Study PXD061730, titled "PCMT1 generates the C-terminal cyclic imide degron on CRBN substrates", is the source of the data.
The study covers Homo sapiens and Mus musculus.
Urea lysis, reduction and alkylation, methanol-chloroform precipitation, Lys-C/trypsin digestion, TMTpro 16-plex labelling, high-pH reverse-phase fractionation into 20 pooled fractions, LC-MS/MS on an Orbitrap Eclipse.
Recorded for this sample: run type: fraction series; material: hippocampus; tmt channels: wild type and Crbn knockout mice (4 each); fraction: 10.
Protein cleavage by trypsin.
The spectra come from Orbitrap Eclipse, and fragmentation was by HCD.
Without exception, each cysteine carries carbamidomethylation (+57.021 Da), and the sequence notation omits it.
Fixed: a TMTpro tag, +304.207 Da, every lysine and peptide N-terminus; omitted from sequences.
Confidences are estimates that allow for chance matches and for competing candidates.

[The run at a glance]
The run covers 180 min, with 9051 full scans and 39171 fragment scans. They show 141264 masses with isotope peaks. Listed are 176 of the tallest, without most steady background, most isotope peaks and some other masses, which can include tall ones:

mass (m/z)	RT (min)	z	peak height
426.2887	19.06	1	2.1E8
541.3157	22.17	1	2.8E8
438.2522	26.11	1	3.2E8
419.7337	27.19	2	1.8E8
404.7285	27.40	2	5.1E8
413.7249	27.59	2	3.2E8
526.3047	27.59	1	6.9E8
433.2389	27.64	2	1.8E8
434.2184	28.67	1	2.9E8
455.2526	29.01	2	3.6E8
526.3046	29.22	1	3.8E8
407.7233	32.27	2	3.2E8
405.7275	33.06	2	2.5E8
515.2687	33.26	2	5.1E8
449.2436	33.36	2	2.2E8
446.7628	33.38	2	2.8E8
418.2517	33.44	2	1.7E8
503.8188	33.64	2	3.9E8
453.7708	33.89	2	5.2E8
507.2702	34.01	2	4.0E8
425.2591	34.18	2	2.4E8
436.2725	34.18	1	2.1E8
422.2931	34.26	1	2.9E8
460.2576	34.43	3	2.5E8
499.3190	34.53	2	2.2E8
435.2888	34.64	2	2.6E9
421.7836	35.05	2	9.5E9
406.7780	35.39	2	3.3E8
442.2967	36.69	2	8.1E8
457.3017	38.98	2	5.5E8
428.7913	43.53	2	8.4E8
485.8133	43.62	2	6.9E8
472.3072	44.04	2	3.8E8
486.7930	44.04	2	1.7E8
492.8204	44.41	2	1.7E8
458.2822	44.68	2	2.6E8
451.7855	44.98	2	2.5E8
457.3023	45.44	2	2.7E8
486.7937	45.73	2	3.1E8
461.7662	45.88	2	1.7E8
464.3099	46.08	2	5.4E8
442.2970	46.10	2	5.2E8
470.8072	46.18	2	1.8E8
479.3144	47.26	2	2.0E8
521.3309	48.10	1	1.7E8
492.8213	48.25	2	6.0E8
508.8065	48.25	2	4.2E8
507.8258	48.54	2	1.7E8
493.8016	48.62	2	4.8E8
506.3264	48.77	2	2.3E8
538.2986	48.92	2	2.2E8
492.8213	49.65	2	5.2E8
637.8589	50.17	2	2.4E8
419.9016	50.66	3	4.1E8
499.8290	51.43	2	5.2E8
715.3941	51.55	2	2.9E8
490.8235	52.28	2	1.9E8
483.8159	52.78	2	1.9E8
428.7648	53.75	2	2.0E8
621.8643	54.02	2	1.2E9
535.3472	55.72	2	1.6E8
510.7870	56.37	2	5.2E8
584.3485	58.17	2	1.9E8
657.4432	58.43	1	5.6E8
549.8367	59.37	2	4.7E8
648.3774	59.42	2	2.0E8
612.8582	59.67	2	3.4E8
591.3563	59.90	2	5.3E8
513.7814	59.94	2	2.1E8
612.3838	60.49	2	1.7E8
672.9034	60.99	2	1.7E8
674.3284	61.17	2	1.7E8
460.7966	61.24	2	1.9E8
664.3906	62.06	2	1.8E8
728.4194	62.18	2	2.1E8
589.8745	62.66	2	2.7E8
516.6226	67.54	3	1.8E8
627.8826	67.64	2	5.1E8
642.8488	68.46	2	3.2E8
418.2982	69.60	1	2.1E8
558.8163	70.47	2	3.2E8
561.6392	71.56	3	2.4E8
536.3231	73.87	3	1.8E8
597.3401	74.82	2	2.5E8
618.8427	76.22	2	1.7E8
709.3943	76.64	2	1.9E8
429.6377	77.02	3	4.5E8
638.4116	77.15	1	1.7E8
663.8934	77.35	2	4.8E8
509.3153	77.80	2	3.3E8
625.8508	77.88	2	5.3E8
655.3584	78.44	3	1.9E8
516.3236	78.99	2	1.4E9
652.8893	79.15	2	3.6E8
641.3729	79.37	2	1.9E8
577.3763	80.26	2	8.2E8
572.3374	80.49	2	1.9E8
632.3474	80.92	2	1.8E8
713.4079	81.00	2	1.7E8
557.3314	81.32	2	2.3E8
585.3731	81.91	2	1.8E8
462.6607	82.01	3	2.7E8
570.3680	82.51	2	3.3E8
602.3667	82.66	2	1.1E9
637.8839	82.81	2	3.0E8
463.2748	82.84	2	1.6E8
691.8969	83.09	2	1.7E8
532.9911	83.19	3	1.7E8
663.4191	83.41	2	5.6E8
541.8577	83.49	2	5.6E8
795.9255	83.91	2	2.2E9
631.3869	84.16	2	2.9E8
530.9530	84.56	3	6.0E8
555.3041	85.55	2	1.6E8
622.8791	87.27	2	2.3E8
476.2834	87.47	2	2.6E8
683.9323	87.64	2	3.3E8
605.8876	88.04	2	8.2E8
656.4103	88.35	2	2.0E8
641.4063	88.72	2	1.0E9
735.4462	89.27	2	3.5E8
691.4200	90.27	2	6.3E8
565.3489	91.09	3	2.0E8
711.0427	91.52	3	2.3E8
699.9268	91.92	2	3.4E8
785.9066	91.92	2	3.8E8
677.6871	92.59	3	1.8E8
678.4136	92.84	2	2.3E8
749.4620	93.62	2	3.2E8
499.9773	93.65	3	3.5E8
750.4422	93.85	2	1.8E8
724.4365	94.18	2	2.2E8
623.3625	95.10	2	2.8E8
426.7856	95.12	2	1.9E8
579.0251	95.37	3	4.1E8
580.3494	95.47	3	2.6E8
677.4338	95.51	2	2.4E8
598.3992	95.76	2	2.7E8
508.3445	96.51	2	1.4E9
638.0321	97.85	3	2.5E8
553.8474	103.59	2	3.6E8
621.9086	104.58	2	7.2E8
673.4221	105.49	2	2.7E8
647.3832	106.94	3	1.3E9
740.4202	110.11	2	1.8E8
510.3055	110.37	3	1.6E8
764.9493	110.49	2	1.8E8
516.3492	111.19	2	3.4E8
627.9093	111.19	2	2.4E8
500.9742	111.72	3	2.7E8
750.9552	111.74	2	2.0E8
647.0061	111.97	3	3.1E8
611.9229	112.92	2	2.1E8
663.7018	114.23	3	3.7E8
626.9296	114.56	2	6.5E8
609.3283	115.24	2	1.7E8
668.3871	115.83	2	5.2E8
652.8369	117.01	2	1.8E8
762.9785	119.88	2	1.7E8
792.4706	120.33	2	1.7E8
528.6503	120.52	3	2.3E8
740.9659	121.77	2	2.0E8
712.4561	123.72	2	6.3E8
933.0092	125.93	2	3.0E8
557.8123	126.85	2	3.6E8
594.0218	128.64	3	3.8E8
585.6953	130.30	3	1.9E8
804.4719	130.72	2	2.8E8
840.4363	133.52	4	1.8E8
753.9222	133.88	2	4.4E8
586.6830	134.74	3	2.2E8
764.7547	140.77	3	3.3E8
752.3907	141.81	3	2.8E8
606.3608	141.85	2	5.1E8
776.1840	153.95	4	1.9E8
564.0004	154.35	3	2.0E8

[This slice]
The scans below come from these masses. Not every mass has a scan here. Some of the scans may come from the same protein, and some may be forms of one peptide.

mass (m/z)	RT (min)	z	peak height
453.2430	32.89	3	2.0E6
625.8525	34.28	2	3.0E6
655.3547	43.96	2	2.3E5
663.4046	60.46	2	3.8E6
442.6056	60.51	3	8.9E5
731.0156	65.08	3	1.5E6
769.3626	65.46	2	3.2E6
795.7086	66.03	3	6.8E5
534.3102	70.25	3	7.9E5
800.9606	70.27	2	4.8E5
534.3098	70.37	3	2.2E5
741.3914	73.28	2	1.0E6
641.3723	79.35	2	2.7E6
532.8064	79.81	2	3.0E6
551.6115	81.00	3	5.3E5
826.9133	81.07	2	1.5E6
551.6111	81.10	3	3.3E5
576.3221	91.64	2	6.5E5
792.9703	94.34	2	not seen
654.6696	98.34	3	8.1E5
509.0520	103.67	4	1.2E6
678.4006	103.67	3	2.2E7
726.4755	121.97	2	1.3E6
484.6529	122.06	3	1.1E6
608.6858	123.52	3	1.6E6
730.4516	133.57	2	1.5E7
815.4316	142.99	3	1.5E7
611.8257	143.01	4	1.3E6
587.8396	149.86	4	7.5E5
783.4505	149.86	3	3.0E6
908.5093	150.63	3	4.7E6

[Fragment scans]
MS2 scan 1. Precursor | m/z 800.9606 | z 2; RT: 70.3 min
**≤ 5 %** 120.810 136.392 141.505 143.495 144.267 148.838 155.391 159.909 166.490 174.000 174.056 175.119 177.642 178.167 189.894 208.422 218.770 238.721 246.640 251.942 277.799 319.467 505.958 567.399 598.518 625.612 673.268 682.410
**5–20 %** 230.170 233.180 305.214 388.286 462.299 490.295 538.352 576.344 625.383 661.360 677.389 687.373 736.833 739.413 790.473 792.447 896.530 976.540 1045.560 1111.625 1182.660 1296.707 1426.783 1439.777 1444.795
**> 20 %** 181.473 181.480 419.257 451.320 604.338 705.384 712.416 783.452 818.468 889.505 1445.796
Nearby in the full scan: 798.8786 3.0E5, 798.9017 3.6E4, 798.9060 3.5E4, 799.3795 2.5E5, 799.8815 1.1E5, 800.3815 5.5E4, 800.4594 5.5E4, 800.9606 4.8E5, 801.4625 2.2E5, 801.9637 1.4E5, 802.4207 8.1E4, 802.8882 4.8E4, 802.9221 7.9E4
Proposed sequence: NANTIASSSK
ID confidence: very high, 99%
Other candidates: none
Protein: Plexin-C1 (Plxnc1, Q9QZC2)
Ions assigned:
305.214: tag ion
419.257: b1
451.320: y1
462.299: a2
490.295: b2
538.352: y2
576.344: a3
604.338: b3
625.383: y3
677.389: a4
687.373: b4-H2O
705.384: b4
712.416: y4
783.452: y5
790.473: a5
792.447: precursor-NH3++
818.468: b5
889.505: b6
896.530: y6
976.540: b7
1045.560: b8-H2O
1111.625: y8
1182.660: y9

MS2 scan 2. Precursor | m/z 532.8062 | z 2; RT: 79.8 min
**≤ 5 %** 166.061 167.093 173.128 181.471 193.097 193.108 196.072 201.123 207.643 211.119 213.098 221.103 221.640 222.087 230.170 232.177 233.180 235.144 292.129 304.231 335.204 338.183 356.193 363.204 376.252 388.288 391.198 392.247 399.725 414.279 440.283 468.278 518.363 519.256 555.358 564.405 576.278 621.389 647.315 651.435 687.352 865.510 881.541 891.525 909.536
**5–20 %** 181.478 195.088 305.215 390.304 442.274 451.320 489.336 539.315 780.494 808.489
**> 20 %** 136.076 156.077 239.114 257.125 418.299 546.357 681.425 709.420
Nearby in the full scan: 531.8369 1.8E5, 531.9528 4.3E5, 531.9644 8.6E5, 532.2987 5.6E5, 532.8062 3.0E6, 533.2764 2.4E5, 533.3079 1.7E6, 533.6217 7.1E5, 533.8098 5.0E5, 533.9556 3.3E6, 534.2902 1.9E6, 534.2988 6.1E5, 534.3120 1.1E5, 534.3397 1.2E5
Proposed sequence: IAGYVTH
ID confidence: very high, 99%
Other candidates: none
Protein: Small ribosomal subunit protein eS17 (Rps17, P63276)
Ions assigned:
136.076: Y immonium
156.077: y1
173.128: VT-CO internal
201.123: VT internal
239.114: y2-H2O
257.125: y2
292.129: AGY internal
305.215: tag ion
338.183: y3-H2O
356.193: y3
390.304: a1
391.198: AGYV internal
418.299: b1
489.336: b2
518.363: a3
519.256: y4
546.357: b3
576.278: y5
647.315: y6
681.425: a4
709.420: b4
780.494: a5
808.489: b5
881.541: a6
891.525: b6-H2O
909.536: b6

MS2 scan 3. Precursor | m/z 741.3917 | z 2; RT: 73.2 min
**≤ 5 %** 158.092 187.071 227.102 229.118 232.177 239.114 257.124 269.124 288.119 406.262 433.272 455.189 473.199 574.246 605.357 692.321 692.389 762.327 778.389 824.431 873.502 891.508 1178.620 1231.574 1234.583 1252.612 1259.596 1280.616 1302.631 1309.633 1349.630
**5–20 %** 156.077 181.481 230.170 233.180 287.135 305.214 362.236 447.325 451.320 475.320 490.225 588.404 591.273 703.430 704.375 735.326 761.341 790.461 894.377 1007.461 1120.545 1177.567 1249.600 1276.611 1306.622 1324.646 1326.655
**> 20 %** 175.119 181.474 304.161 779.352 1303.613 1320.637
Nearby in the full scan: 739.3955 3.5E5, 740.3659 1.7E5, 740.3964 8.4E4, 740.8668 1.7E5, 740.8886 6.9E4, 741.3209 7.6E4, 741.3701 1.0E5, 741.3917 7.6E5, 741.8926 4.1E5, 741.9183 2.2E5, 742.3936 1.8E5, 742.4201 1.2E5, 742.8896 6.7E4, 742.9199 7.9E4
Proposed sequence: GIIDSTTGEQ[+0.9840]R
ID confidence: very high, 99%
Other candidates: none
Protein: Calcium-transporting ATPase (Atp2b3, Q0VF55)
Ions assigned:
158.092: y1-NH3
175.119: y1
187.071: GE internal
229.118: ID internal
287.135: y2-NH3
288.119: TGE internal
304.161: y2
305.214: tag ion
362.236: b1
447.325: a2
473.199: y4-NH3
475.320: b2
490.225: y4
574.246: y5-NH3
588.404: b3
591.273: y5
692.321: y6
703.430: b4
761.341: y7-H2O
762.327: y7-NH3
779.352: y7
790.461: b5
873.502: b6-H2O
891.508: b6
894.377: y8
1007.461: y9
1120.545: y10
1178.620: b9

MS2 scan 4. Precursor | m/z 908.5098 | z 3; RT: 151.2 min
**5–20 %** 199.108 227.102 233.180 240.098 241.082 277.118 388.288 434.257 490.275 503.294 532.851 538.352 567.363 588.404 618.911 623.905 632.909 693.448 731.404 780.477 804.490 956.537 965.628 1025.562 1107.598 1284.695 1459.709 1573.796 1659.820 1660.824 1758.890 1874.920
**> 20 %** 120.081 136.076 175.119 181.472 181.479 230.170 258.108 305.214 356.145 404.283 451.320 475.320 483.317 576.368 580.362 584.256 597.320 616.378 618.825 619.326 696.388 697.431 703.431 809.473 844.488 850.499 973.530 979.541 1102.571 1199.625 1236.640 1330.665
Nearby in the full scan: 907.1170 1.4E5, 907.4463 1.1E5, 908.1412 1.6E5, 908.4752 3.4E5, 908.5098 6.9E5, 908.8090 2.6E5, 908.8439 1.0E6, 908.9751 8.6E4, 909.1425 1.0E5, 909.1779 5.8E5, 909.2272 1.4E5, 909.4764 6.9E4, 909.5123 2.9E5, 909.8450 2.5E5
Proposed sequence: KLDVSIEMPEELDISQLR
ID confidence: very high, 99%
Other candidates: none
Protein: Ubiquitin carboxyl-terminal hydrolase 5 (Usp5, P56399)
Ions assigned:
175.119: y1
305.214: tag ion
356.145: PEE internal
483.317: b3++
503.294: y4
532.851: b4++
567.363: b5-H2O++
576.368: b5++
584.256: PEELD internal
616.378: y5
623.905: b6-H2O++
632.909: b6++
697.431: b7++
731.404: y6
844.488: y7
965.628: b3
973.530: y8
1102.571: y9
1199.625: y10
1330.665: y11
1459.709: y12
1659.820: y14
1660.824: y14 isotope
1758.890: y15

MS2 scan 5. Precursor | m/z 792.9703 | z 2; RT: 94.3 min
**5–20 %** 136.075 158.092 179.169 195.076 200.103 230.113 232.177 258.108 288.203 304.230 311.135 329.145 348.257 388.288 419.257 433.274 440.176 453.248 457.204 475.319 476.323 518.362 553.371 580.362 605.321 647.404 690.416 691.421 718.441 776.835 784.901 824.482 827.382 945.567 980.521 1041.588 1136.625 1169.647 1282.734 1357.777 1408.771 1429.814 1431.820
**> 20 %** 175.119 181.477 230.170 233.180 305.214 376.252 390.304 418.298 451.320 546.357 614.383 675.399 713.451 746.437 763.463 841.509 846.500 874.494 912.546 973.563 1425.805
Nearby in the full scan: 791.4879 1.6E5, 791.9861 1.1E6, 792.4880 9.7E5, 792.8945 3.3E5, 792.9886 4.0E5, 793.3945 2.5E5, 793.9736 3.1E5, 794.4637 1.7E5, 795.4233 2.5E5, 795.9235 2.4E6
Proposed sequence: no confident match

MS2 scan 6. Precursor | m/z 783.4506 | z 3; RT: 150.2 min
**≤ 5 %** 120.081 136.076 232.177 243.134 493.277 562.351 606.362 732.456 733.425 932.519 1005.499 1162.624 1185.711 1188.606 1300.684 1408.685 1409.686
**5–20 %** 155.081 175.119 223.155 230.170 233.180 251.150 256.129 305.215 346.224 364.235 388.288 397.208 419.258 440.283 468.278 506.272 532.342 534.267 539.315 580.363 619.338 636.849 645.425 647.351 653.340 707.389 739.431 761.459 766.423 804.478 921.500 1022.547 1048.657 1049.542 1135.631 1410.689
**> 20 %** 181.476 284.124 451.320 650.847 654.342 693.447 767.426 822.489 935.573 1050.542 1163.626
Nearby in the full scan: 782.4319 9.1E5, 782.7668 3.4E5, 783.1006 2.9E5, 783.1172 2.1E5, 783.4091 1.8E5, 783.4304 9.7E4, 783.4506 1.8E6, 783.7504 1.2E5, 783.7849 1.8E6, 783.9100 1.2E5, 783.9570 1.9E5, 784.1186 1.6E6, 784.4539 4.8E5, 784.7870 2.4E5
Proposed sequence: YADLPGELHIIELEK
ID confidence: very high, 99%
Other candidates: none
Protein: InaD-like protein (Patj, Q63ZW7)
Ions assigned:
136.076: Y immonium
155.081: PG internal
223.155: LH-CO internal
243.134: EL internal
251.150: LH internal
284.124: PGE internal
305.215: tag ion
364.235: LHI internal
397.208: ADLP internal
440.283: a1
451.320: y1
468.278: b1
493.277: ELHI internal
534.267: PGELH internal
539.315: b2
562.351: y2-H2O
580.363: y2
647.351: PGELHI internal
650.847: b9++
654.342: b3
693.447: y3
707.389: b10++
739.431: a4
767.426: b4
804.478: y4-H2O
822.489: y4
921.500: b6
932.519: y14-NH3++
935.573: y5
1022.547: a7
1048.657: y6
1050.542: b7
1135.631: a8
1163.626: b8
1185.711: y7
1300.684: b9

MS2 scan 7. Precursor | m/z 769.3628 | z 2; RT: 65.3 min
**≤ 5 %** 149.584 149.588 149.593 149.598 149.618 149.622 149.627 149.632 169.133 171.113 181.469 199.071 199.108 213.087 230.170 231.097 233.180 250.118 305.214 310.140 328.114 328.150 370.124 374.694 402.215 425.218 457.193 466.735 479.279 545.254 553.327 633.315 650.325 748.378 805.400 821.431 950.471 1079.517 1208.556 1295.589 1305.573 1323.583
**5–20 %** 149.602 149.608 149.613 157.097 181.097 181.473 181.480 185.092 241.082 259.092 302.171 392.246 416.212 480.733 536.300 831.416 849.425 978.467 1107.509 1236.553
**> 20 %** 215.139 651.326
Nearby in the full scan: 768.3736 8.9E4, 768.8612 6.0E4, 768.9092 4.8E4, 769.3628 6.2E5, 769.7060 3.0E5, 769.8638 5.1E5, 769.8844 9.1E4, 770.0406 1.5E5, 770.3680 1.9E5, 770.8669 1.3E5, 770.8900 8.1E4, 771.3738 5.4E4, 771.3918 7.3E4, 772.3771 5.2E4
Proposed sequence: SSGDPTEEESPV
ID confidence: very high, 99%
Other candidates: none
Protein: Monocarboxylate transporter 1 (Slc16a1, P53986)
Ions assigned:
157.097: SP-CO internal
171.113: PT-CO internal
181.097: PT-H2O internal
185.092: SP internal
199.108: PT internal
213.087: DP internal
215.139: y2
231.097: TE internal
241.082: EE-H2O internal
259.092: EE internal
302.171: y3
305.214: tag ion
310.140: PTE-H2O internal
328.150: PTE internal
392.246: b1
457.193: PTEE internal
479.279: b2
536.300: b3
633.315: b4-H2O
651.326: b4
748.378: b5
821.431: a6
831.416: b6-H2O
849.425: b6
950.471: a7
978.467: b7
1079.517: a8
1107.509: b8
1208.556: a9
1236.553: b9
1295.589: a10
1305.573: b10-H2O
1323.583: b10

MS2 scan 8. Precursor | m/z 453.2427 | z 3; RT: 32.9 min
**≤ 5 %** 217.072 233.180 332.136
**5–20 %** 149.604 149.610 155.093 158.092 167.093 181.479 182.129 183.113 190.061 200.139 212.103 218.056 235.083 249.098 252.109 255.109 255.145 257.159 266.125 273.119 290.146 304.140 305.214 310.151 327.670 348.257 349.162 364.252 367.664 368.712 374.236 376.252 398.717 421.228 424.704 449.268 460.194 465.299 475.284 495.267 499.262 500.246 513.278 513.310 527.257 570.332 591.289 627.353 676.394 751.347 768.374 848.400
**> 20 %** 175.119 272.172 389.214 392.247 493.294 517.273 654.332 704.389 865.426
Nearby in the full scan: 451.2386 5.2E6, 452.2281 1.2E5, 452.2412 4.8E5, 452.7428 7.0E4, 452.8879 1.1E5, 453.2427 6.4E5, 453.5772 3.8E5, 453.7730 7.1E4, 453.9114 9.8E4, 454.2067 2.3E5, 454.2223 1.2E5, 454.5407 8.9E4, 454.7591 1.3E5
Proposed sequence: STPNHQVDR
ID confidence: very high, 99%
Other candidates: none
Protein: Epidermal growth factor receptor kinase substrate 8 (Eps8, Q08509)
Ions assigned:
158.092: y1-NH3
175.119: y1
212.103: PN internal
252.109: NH internal
266.125: HQ internal
273.119: y2-NH3
290.146: y2
305.214: tag ion
327.670: y5++
349.162: PNH internal
364.252: a1
389.214: y3
392.247: b1
421.228: b5++
424.704: y7-NH3++
465.299: a2
475.284: b2-H2O
493.294: b2
499.262: y4-H2O
500.246: y4-NH3
517.273: y4
654.332: y5
676.394: a4
704.389: b4
751.347: y6-NH3
768.374: y6
848.400: y7-NH3
865.426: y7

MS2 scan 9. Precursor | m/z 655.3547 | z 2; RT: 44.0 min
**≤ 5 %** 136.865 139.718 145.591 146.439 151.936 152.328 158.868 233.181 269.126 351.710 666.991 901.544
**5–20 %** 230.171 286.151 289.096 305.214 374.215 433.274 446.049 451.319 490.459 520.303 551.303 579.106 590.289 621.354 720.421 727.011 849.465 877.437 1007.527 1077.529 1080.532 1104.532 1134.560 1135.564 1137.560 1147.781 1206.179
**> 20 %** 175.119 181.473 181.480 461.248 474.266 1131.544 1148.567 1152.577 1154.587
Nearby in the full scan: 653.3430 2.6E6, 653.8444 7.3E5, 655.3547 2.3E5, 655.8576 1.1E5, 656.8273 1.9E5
Proposed sequence: QSTVESAQR
ID confidence: very high, 99%
Other candidates: none
Protein: C-1-tetrahydrofolate synthase, cytoplasmic (Mthfd1, Q922D8)
Ions assigned:
175.119: y1
286.151: y2-NH3
305.214: tag ion
374.215: y3
433.274: b1
461.248: y4
520.303: b2
590.289: y5
621.354: b3
720.421: b4
849.465: b5
877.437: y8
1007.527: b7

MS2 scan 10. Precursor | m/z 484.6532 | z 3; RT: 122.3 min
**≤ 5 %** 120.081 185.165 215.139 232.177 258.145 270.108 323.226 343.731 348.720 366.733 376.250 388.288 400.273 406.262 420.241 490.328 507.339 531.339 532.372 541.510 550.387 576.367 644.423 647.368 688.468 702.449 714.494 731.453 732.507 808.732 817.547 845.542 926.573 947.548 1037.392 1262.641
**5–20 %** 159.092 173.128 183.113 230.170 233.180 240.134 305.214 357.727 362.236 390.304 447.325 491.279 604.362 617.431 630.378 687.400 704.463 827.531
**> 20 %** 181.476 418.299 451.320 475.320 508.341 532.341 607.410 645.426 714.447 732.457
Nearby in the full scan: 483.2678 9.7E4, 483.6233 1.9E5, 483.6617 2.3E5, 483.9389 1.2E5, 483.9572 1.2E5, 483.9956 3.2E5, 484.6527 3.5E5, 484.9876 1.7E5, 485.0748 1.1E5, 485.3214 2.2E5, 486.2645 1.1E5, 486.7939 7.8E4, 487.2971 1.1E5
Proposed sequence: GLGLSIVGK
ID confidence: very high, 99%
Other candidates: none
Protein: InaD-like protein (Patj, Q63ZW7) (or a close relative)
Ions assigned:
240.134: GLS-H2O internal
258.145: GLS internal
305.214: tag ion
362.236: b1
447.325: a2
451.320: y1
475.320: b2
490.328: y2-H2O
508.341: y2
532.341: b3
607.410: y3
617.431: a4
645.426: b4
704.463: a5
714.447: b5-H2O
732.457: b5
817.547: a6
827.531: b6-H2O
845.542: b6

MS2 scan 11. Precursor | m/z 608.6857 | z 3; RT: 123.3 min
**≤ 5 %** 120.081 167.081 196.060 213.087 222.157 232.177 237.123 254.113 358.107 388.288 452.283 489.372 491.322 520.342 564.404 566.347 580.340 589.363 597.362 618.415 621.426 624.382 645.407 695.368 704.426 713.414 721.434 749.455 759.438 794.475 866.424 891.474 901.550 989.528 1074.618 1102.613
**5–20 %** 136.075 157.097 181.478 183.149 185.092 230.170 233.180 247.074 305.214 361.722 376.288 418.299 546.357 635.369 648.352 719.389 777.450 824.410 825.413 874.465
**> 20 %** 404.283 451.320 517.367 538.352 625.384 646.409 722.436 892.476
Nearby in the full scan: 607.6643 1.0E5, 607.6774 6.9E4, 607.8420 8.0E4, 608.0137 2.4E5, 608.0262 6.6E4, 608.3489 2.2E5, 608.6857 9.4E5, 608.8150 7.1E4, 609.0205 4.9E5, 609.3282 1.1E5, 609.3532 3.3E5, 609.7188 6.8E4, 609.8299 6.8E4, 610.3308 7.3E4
Proposed sequence: VLEMDPLPSSK
ID confidence: very high, 99%
Other candidates: none
Protein: Spermatid perinuclear RNA-binding protein (Strbp, Q91WM1)
Ions assigned:
157.097: PS-CO internal
167.081: PS-H2O internal
185.092: PS internal
213.087: DP internal
247.074: MD internal
305.214: tag ion
361.722: y4++
376.288: a1
404.283: b1
451.320: y1
489.372: a2
517.367: b2
520.342: y2-H2O
538.352: y2
618.415: a3
625.384: y3
646.409: b3
704.426: y4-H2O
722.436: y4
749.455: a4
759.438: b4-H2O
777.450: b4
874.465: b5-H2O
892.476: b5
989.528: b6
1074.618: a7
1102.613: b7

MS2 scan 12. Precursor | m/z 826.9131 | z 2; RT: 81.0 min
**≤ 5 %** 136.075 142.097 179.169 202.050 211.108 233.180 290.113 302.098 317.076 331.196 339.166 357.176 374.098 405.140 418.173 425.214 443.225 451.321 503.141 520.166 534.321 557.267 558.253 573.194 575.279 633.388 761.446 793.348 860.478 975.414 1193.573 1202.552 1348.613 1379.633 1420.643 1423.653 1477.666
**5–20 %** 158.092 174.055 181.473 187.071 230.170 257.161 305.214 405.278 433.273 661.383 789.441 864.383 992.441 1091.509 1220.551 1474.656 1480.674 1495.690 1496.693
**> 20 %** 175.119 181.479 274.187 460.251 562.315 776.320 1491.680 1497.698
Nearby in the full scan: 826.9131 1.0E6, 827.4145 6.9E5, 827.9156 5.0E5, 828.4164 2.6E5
Proposed sequence: QEVQAW[+31.9898]DGEVR
ID confidence: high, 90%
Other candidates: none
Protein: Ubiquitin carboxyl-terminal hydrolase 5 (Usp5, P56399)
Ions assigned:
158.092: y1-NH3
175.119: y1
187.071: GE internal
257.161: y2-NH3
274.187: y2
290.113: AW[+31.9898] internal
302.098: DGE internal
305.214: tag ion
339.166: EVQ-H2O internal
357.176: EVQ internal
405.140: AW[+31.9898]D internal
405.278: a1
418.173: QAW[+31.9898] internal
433.273: b1
443.225: y4-NH3
460.251: y4
520.166: W[+31.9898]DGE internal
534.321: a2
557.267: y5-H2O
558.253: y5-NH3
562.315: b2
575.279: y5
633.388: a3
661.383: b3
761.446: a4
776.320: y6-NH3
789.441: b4
793.348: y6
860.478: b5
864.383: y7
975.414: y8-NH3
992.441: y8
1091.509: y9
1193.573: b7
1202.552: y10-H2O
1220.551: y10
1379.633: b9

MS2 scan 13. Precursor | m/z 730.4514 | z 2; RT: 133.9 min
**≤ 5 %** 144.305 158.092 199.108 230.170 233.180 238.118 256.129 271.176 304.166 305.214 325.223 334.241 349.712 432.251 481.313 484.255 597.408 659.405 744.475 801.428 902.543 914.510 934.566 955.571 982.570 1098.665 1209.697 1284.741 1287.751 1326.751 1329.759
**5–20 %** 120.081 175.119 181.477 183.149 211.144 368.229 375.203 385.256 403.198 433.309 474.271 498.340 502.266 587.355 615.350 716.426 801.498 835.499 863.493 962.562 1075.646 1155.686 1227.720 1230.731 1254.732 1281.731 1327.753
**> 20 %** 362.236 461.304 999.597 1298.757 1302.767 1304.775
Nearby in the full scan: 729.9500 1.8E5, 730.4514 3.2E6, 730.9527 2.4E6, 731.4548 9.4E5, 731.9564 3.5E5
Proposed sequence: GVPTGFVLPIR
ID confidence: very high, 99%
Other candidates: none
Protein: C-1-tetrahydrofolate synthase, cytoplasmic (Mthfd1, Q922D8)
Ions assigned:
120.081: F immonium
158.092: y1-NH3
175.119: y1
183.149: LP-CO internal
199.108: PT internal
211.144: LP internal
238.118: PTG-H2O internal
256.129: PTG internal
271.176: y2-NH3
304.166: GFV internal
305.214: tag ion
334.241: a1
362.236: b1
368.229: y3-NH3
385.256: y3
403.198: PTGF internal
433.309: a2
461.304: b2
481.313: y4-NH3
498.340: y4
502.266: PTGFV internal
597.408: y5
615.350: PTGFVL internal
659.405: b4
716.426: b5
744.475: y6
801.498: y7
835.499: a6
863.493: b6
902.543: y8
934.566: a7
962.562: b7
982.570: y9-NH3
999.597: y9
1075.646: b8
1098.665: y10

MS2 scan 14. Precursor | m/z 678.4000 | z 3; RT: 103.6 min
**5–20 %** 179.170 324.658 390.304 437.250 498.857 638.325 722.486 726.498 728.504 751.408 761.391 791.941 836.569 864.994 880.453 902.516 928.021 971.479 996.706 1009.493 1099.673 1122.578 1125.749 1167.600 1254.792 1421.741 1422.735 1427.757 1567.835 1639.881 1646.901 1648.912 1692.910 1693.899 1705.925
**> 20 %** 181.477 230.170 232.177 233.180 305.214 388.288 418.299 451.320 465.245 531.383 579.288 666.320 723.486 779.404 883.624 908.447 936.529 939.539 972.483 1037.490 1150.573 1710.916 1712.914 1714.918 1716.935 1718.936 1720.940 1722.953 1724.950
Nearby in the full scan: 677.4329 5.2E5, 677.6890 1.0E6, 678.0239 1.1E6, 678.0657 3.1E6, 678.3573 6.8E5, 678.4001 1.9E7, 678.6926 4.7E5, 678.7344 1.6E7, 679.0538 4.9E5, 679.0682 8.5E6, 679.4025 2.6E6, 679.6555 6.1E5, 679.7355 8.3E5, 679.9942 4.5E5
Proposed sequence: NCSIEEIKK
ID confidence: high, 95%
Other candidates: CNSIEEIKK (very low, 5%)
The peaks leave doubt about the order of one residue pair.
Protein: Caspase activity and apoptosis inhibitor 1 (CAAP1, Q9H8G2, Homo sapiens)
Ions assigned, assuming the first:
305.214: tag ion
451.320: y1
498.857: y3++
579.288: b2
638.325: a3
666.320: b3
751.408: a4
761.391: b4-H2O
779.404: b4
791.941: b8++
880.453: a5
883.624: y2
908.447: b5
996.706: y3
1009.493: a6
1037.490: b6
1122.578: a7
1125.749: y4
1150.573: b7
1254.792: y5

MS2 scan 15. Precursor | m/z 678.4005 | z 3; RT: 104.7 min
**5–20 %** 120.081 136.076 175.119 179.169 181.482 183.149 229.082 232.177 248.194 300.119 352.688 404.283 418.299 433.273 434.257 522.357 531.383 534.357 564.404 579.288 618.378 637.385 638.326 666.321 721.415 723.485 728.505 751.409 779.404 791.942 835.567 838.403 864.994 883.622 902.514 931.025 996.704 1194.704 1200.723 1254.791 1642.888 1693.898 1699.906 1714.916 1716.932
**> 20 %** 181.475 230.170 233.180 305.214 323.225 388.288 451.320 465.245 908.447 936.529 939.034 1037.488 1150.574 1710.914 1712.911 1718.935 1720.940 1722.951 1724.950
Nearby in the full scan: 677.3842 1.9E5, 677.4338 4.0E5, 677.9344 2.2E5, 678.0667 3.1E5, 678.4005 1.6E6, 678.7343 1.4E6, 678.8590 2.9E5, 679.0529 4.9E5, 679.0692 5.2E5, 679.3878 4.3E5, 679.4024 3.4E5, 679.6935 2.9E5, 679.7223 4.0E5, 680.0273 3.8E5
The same precursor as scan 14. The peaks in common include that scan's b5, b6, b7, b8++, y1, y2, y3 and y5.
Proposed sequence: NCSIEEIKK
ID confidence: high, 95%
Other candidates: none
Protein: Caspase activity and apoptosis inhibitor 1 (CAAP1, Q9H8G2, Homo sapiens)
Ions assigned:
305.214: tag ion
451.320: y1
579.288: b2
638.326: a3
666.321: b3
751.409: a4
779.404: b4
791.942: b8++
883.622: y2
908.447: b5
996.704: y3
1037.488: b6
1150.574: b7
1254.791: y5

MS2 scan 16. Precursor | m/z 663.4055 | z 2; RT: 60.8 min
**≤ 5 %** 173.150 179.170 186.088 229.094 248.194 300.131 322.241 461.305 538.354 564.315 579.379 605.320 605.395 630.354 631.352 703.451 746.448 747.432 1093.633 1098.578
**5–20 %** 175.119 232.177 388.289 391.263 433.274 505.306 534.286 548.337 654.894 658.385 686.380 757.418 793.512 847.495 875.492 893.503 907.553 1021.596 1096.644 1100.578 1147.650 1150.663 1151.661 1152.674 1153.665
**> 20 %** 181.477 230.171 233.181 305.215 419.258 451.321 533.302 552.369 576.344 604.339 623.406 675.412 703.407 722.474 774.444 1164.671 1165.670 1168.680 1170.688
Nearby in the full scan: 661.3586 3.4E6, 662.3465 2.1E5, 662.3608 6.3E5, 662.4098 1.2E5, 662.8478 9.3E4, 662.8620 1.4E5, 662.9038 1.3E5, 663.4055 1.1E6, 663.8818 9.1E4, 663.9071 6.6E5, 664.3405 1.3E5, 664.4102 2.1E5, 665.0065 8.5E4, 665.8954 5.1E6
Proposed sequence: NNAVATK
ID confidence: very high, 99%
Other candidates: none
Protein: Outer kinetochore KNL1 complex subunit ZWINT (Zwint, Q9CQU5)
Ions assigned:
186.088: NA internal
305.215: tag ion
391.263: a1
419.258: b1
451.321: y1
505.306: a2
533.302: b2
552.369: y2
576.344: a3
604.339: b3
605.395: y3-H2O
623.406: y3
654.894: precursor-NH3++
675.412: a4
686.380: b4-NH3
703.407: b4
722.474: y4
746.448: a5
757.418: b5-NH3
774.444: b5
793.512: y5
847.495: a6
875.492: b6
907.553: y6

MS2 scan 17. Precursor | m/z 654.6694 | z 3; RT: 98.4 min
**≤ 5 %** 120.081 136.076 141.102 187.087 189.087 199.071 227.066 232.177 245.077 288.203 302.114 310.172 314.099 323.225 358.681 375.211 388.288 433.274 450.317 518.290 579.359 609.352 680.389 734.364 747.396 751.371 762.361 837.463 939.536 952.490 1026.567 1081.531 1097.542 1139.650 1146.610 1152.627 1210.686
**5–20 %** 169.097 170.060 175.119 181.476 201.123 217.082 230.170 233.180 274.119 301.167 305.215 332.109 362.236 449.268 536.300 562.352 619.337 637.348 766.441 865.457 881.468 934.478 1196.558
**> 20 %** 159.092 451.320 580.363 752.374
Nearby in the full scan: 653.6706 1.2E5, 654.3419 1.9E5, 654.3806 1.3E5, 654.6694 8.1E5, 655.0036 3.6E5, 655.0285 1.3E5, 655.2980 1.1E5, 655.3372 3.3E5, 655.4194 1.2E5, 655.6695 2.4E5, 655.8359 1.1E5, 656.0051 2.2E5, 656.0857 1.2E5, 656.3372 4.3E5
Proposed sequence: GSSTDISEDWEK
ID confidence: very high, 99%
Other candidates: none
Protein: BSD domain-containing protein 1 (Bsdc1, Q80Y55)
Ions assigned:
159.092: W immonium
189.087: ST internal
199.071: TD-H2O internal
201.123: IS internal
217.082: TD internal
227.066: ED-H2O internal
245.077: ED internal
274.119: DW-CO internal
302.114: DW internal
305.215: tag ion
314.099: SED-H2O internal
332.109: SED internal
362.236: b1
375.211: y3-NH3++
449.268: b2
451.320: y1
518.290: b3-H2O
536.300: b3
562.352: y2-H2O
580.363: y2
609.352: a4
619.337: b4-H2O
637.348: b4
734.364: b5-H2O
752.374: b5
766.441: y3
837.463: a6
865.457: b6
881.468: y4
934.478: b7-H2O
952.490: b7
1081.531: b8
1097.542: y6
1196.558: b9

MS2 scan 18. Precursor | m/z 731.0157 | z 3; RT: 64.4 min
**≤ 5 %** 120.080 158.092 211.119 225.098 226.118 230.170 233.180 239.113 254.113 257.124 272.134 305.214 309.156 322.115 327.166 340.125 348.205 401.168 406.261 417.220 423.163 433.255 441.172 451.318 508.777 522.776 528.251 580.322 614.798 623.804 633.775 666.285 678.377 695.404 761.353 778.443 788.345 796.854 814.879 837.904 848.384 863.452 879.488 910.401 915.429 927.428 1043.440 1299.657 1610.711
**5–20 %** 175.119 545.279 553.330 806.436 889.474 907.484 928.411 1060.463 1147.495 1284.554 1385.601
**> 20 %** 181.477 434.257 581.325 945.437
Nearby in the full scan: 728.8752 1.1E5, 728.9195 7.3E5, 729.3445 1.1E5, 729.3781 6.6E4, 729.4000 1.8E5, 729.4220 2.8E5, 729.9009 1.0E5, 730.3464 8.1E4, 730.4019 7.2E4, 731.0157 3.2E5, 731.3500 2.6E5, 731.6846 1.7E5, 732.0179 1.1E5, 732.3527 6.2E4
Proposed sequence: EFPQTHSDPSSEQQNR
ID confidence: very high, 99%
Other candidates: none
Protein: Glucocorticoid receptor (Nr3c1, P06537)
Ions assigned:
120.080: F immonium
158.092: y1-NH3
175.119: y1
211.119: TH-CO internal
225.098: HS internal
226.118: PQ internal
239.113: TH internal
257.124: QQ internal
272.134: y2-NH3
305.214: tag ion
309.156: PQT-H2O internal
322.115: HSD-H2O internal
327.166: PQT internal
340.125: HSD internal
401.168: PSSE internal
406.261: a1
417.220: y3
434.257: b1
441.172: THSD internal
522.776: b6++
528.251: y4-NH3
545.279: y4
553.330: a2
581.325: b2
614.798: b8-H2O++
623.804: b8++
633.775: y11-H2O++
666.285: PQTHSD internal
678.377: b3
761.353: y6
778.443: a4
796.854: y14-H2O++
806.436: b4
814.879: b12-H2O++
848.384: y7
879.488: a5
889.474: b5-H2O
907.484: b5
927.428: y8-H2O
928.411: y8-NH3
945.437: y8
1043.440: y9-NH3
1060.463: y9
1147.495: y10
1284.554: y11
1385.601: y12
1610.711: y14

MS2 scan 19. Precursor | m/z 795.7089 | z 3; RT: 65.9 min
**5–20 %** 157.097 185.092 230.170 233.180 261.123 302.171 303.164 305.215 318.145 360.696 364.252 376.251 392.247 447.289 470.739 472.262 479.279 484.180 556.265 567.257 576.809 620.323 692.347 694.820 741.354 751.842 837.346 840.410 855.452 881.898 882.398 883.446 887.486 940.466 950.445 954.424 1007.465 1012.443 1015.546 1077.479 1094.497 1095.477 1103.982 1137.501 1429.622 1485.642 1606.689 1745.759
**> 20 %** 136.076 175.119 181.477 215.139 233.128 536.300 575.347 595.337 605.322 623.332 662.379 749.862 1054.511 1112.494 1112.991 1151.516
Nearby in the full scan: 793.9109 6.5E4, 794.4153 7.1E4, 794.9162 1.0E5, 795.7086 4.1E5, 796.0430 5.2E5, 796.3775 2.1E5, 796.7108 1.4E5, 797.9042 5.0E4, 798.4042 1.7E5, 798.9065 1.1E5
Proposed sequence: AAQSPQQHSSGDPTEEESPV
ID confidence: very high, 99%
Other candidates: none
Protein: Monocarboxylate transporter 1 (Slc16a1, P53986)
Ions assigned:
215.139: y2
302.171: y3
305.215: tag ion
376.251: b1
447.289: b2
575.347: b3
576.809: b8++
620.323: b9++
662.379: b4
692.347: b11++
741.354: b12-NH3++
749.862: b12++
887.486: b6
1015.546: b7
1077.479: b18-NH3++

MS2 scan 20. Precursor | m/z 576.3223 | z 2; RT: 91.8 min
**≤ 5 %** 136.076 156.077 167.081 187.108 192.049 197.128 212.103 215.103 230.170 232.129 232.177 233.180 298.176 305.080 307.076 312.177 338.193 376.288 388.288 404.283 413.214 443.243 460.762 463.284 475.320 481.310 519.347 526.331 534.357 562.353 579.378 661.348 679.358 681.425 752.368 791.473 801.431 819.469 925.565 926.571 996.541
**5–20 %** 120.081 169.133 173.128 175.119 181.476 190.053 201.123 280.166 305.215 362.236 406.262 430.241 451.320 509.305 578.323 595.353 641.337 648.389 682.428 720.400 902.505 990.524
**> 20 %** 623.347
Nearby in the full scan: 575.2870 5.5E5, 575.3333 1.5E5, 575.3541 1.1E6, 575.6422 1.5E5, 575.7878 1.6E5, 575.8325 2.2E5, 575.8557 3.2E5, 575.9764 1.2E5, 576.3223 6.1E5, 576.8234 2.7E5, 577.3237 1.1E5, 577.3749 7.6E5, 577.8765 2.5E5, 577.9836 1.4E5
Proposed sequence: GFNPVTVN
ID confidence: very high, 98%
Other candidates: none
Protein: Epidermal growth factor receptor kinase substrate 8 (Eps8, Q08509)
Ions assigned:
120.081: F immonium
169.133: PV-CO internal
173.128: VT-CO internal
197.128: PV internal
201.123: VT internal
212.103: NP internal
215.103: y2-NH3
232.129: y2
280.166: PVT-H2O internal
298.176: PVT internal
305.215: tag ion
362.236: b1
481.310: a2
509.305: b2
595.353: a3
623.347: b3
720.400: b4
791.473: a5
819.469: b5
902.505: b6-H2O

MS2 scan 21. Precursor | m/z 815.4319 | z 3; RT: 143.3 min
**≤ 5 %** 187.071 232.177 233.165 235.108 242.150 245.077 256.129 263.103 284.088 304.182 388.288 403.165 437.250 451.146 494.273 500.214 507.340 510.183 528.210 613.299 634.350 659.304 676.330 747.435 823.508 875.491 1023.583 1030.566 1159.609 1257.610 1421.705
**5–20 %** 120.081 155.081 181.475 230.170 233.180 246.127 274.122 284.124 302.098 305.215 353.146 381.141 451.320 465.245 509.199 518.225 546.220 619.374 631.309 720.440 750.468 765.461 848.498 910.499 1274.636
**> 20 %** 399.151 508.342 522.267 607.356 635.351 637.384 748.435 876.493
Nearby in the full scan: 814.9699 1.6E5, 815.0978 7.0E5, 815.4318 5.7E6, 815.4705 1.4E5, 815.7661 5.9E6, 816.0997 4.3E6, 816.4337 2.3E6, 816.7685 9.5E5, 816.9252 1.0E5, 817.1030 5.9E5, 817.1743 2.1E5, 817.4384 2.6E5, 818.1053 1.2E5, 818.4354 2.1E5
Proposed sequence: CGIIQPGEDFLCLEGK
ID confidence: very high, 99%
Other candidates: none
Protein: Calcium-transporting ATPase (Atp2b3, Q0VF55)
Ions assigned:
120.081: F immonium
155.081: PG internal
187.071: GE internal
235.108: DF-CO internal
242.150: IQ internal
245.077: ED internal
246.127: LC-CO internal
263.103: DF internal
274.122: LC internal
284.088: GED-H2O internal
284.124: PGE internal
302.098: GED internal
305.215: tag ion
399.151: PGED internal
403.165: CLE internal
437.250: a1
451.320: y1
465.245: b1
494.273: a2
508.342: y2
522.267: b2
546.220: PGEDF internal
607.356: a3
619.374: y3-H2O
635.351: b3
637.384: y3
659.304: PGEDFL internal
720.440: a4
748.435: b4
750.468: y4
848.498: a5
876.493: b5
910.499: y5
1023.583: y6
1030.566: b7
1159.609: b8
1257.610: b9-NH3
1274.636: b9
1421.705: b10

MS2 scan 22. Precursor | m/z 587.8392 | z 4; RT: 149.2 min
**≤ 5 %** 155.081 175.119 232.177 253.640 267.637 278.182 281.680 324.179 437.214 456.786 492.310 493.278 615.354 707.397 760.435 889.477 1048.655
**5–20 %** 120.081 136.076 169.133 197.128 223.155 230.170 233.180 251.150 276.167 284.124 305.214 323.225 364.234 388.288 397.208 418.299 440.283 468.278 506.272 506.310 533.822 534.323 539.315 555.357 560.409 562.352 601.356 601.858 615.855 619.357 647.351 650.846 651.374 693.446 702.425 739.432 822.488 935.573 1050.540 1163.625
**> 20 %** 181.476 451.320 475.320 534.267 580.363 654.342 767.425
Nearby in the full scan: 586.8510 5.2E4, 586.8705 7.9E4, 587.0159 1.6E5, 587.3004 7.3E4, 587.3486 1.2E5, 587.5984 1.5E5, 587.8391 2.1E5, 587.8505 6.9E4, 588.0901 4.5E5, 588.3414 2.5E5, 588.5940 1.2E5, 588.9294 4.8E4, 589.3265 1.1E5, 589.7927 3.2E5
The same neutral mass as scan 6, in a different charge state. Recurring here: scan 6's b8, b9++, y1, y2, y3, y4, y5 and y6.
Proposed sequence: YADLPGELHIIELEK
ID confidence: very high, 99%
Other candidates: none
Protein: InaD-like protein (Patj, Q63ZW7)
Ions assigned:
136.076: Y immonium
155.081: PG internal
223.155: LH-CO internal
251.150: LH internal
281.680: y2-H2O++
284.124: PGE internal
305.214: tag ion
364.234: LHI internal
397.208: ADLP internal
437.214: GELH internal
440.283: a1
451.320: y1
468.278: b1
493.278: ELHI internal
534.267: PGELH internal
539.315: b2
562.352: y2-H2O
580.363: y2
647.351: PGELHI internal
650.846: b9++
654.342: b3
693.446: y3
739.432: a4
767.425: b4
822.488: y4
935.573: y5
1048.655: y6
1050.540: b7
1163.625: b8

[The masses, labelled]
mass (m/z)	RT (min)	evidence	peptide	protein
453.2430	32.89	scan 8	STPNHQVDR	Eps8
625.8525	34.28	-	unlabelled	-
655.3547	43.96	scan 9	QSTVESAQR	Mthfd1
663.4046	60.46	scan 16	NNAVATK	Zwint
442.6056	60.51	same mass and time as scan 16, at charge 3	NNAVATK	Zwint
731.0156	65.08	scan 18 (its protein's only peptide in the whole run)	EFPQTHSDPSSEQQNR	Nr3c1 (rests on one peptide)
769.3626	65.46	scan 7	SSGDPTEEESPV	Slc16a1
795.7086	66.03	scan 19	AAQSPQQHSSGDPTEEESPV	Slc16a1
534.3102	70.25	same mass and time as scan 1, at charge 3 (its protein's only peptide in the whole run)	NANTIASSSK	Plxnc1 (rests on one peptide)
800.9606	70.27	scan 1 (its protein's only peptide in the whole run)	NANTIASSSK	Plxnc1 (rests on one peptide)
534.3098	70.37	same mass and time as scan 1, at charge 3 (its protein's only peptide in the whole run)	NANTIASSSK	Plxnc1 (rests on one peptide)
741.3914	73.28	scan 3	GIIDSTTGEQ[+0.9840]R	Atp2b3
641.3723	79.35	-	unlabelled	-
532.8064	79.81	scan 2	IAGYVTH	Rps17
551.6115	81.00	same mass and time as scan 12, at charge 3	QEVQAW[+31.9898]DGEVR	Usp5
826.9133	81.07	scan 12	QEVQAW[+31.9898]DGEVR	Usp5
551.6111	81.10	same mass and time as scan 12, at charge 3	QEVQAW[+31.9898]DGEVR	Usp5
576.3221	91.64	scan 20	GFNPVTVN	Eps8
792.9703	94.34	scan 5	unlabelled	-
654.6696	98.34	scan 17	GSSTDISEDWEK	Bsdc1
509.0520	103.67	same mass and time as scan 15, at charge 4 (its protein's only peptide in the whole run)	NCSIEEIKK	CAAP1 (rests on one peptide)
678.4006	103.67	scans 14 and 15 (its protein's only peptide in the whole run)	NCSIEEIKK	CAAP1 (rests on one peptide)
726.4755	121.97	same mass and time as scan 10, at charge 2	GLGLSIVGK	Patj (or a close relative)
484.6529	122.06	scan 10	GLGLSIVGK	Patj (or a close relative)
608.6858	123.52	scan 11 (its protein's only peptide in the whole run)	VLEMDPLPSSK	Strbp (rests on one peptide)
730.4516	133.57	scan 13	GVPTGFVLPIR	Mthfd1
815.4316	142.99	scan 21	CGIIQPGEDFLCLEGK	Atp2b3
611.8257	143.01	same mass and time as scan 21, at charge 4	CGIIQPGEDFLCLEGK	Atp2b3
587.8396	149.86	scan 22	YADLPGELHIIELEK	Patj
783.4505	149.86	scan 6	YADLPGELHIIELEK	Patj
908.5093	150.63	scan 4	KLDVSIEMPEELDISQLR	Usp5

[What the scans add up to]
- Scans 3 and 21: 2 peptides of Calcium-transporting ATPase (Atp2b3, Q0VF55). These scans cover residues 719-734 and 776-786 of its 1220 residues.
- Scans 4 and 12: 2 peptides of Ubiquitin carboxyl-terminal hydrolase 5 (Usp5, P56399). These scans cover residues 164-174 and 586-603 of its 858 residues.
- Scans 6, 10 and 22: 2 peptides of InaD-like protein (Patj, Q63ZW7). These scans cover residues 1236-1250 and 1578-1586 of its 1834 residues. 1 of the peptides could also come from a close relative.
- Scans 7 and 19: 2 peptides of Monocarboxylate transporter 1 (Slc16a1, P53986). These scans cover residues 474-493 of its 493 residues.
- Scans 8 and 20: 2 peptides of Epidermal growth factor receptor kinase substrate 8 (Eps8, Q08509). These scans cover residues 514-522 and 737-744 of its 821 residues.
- Scans 9 and 13: 2 peptides of C-1-tetrahydrofolate synthase, cytoplasmic (Mthfd1, Q922D8). These scans cover residues 285-293 and 879-889 of its 935 residues.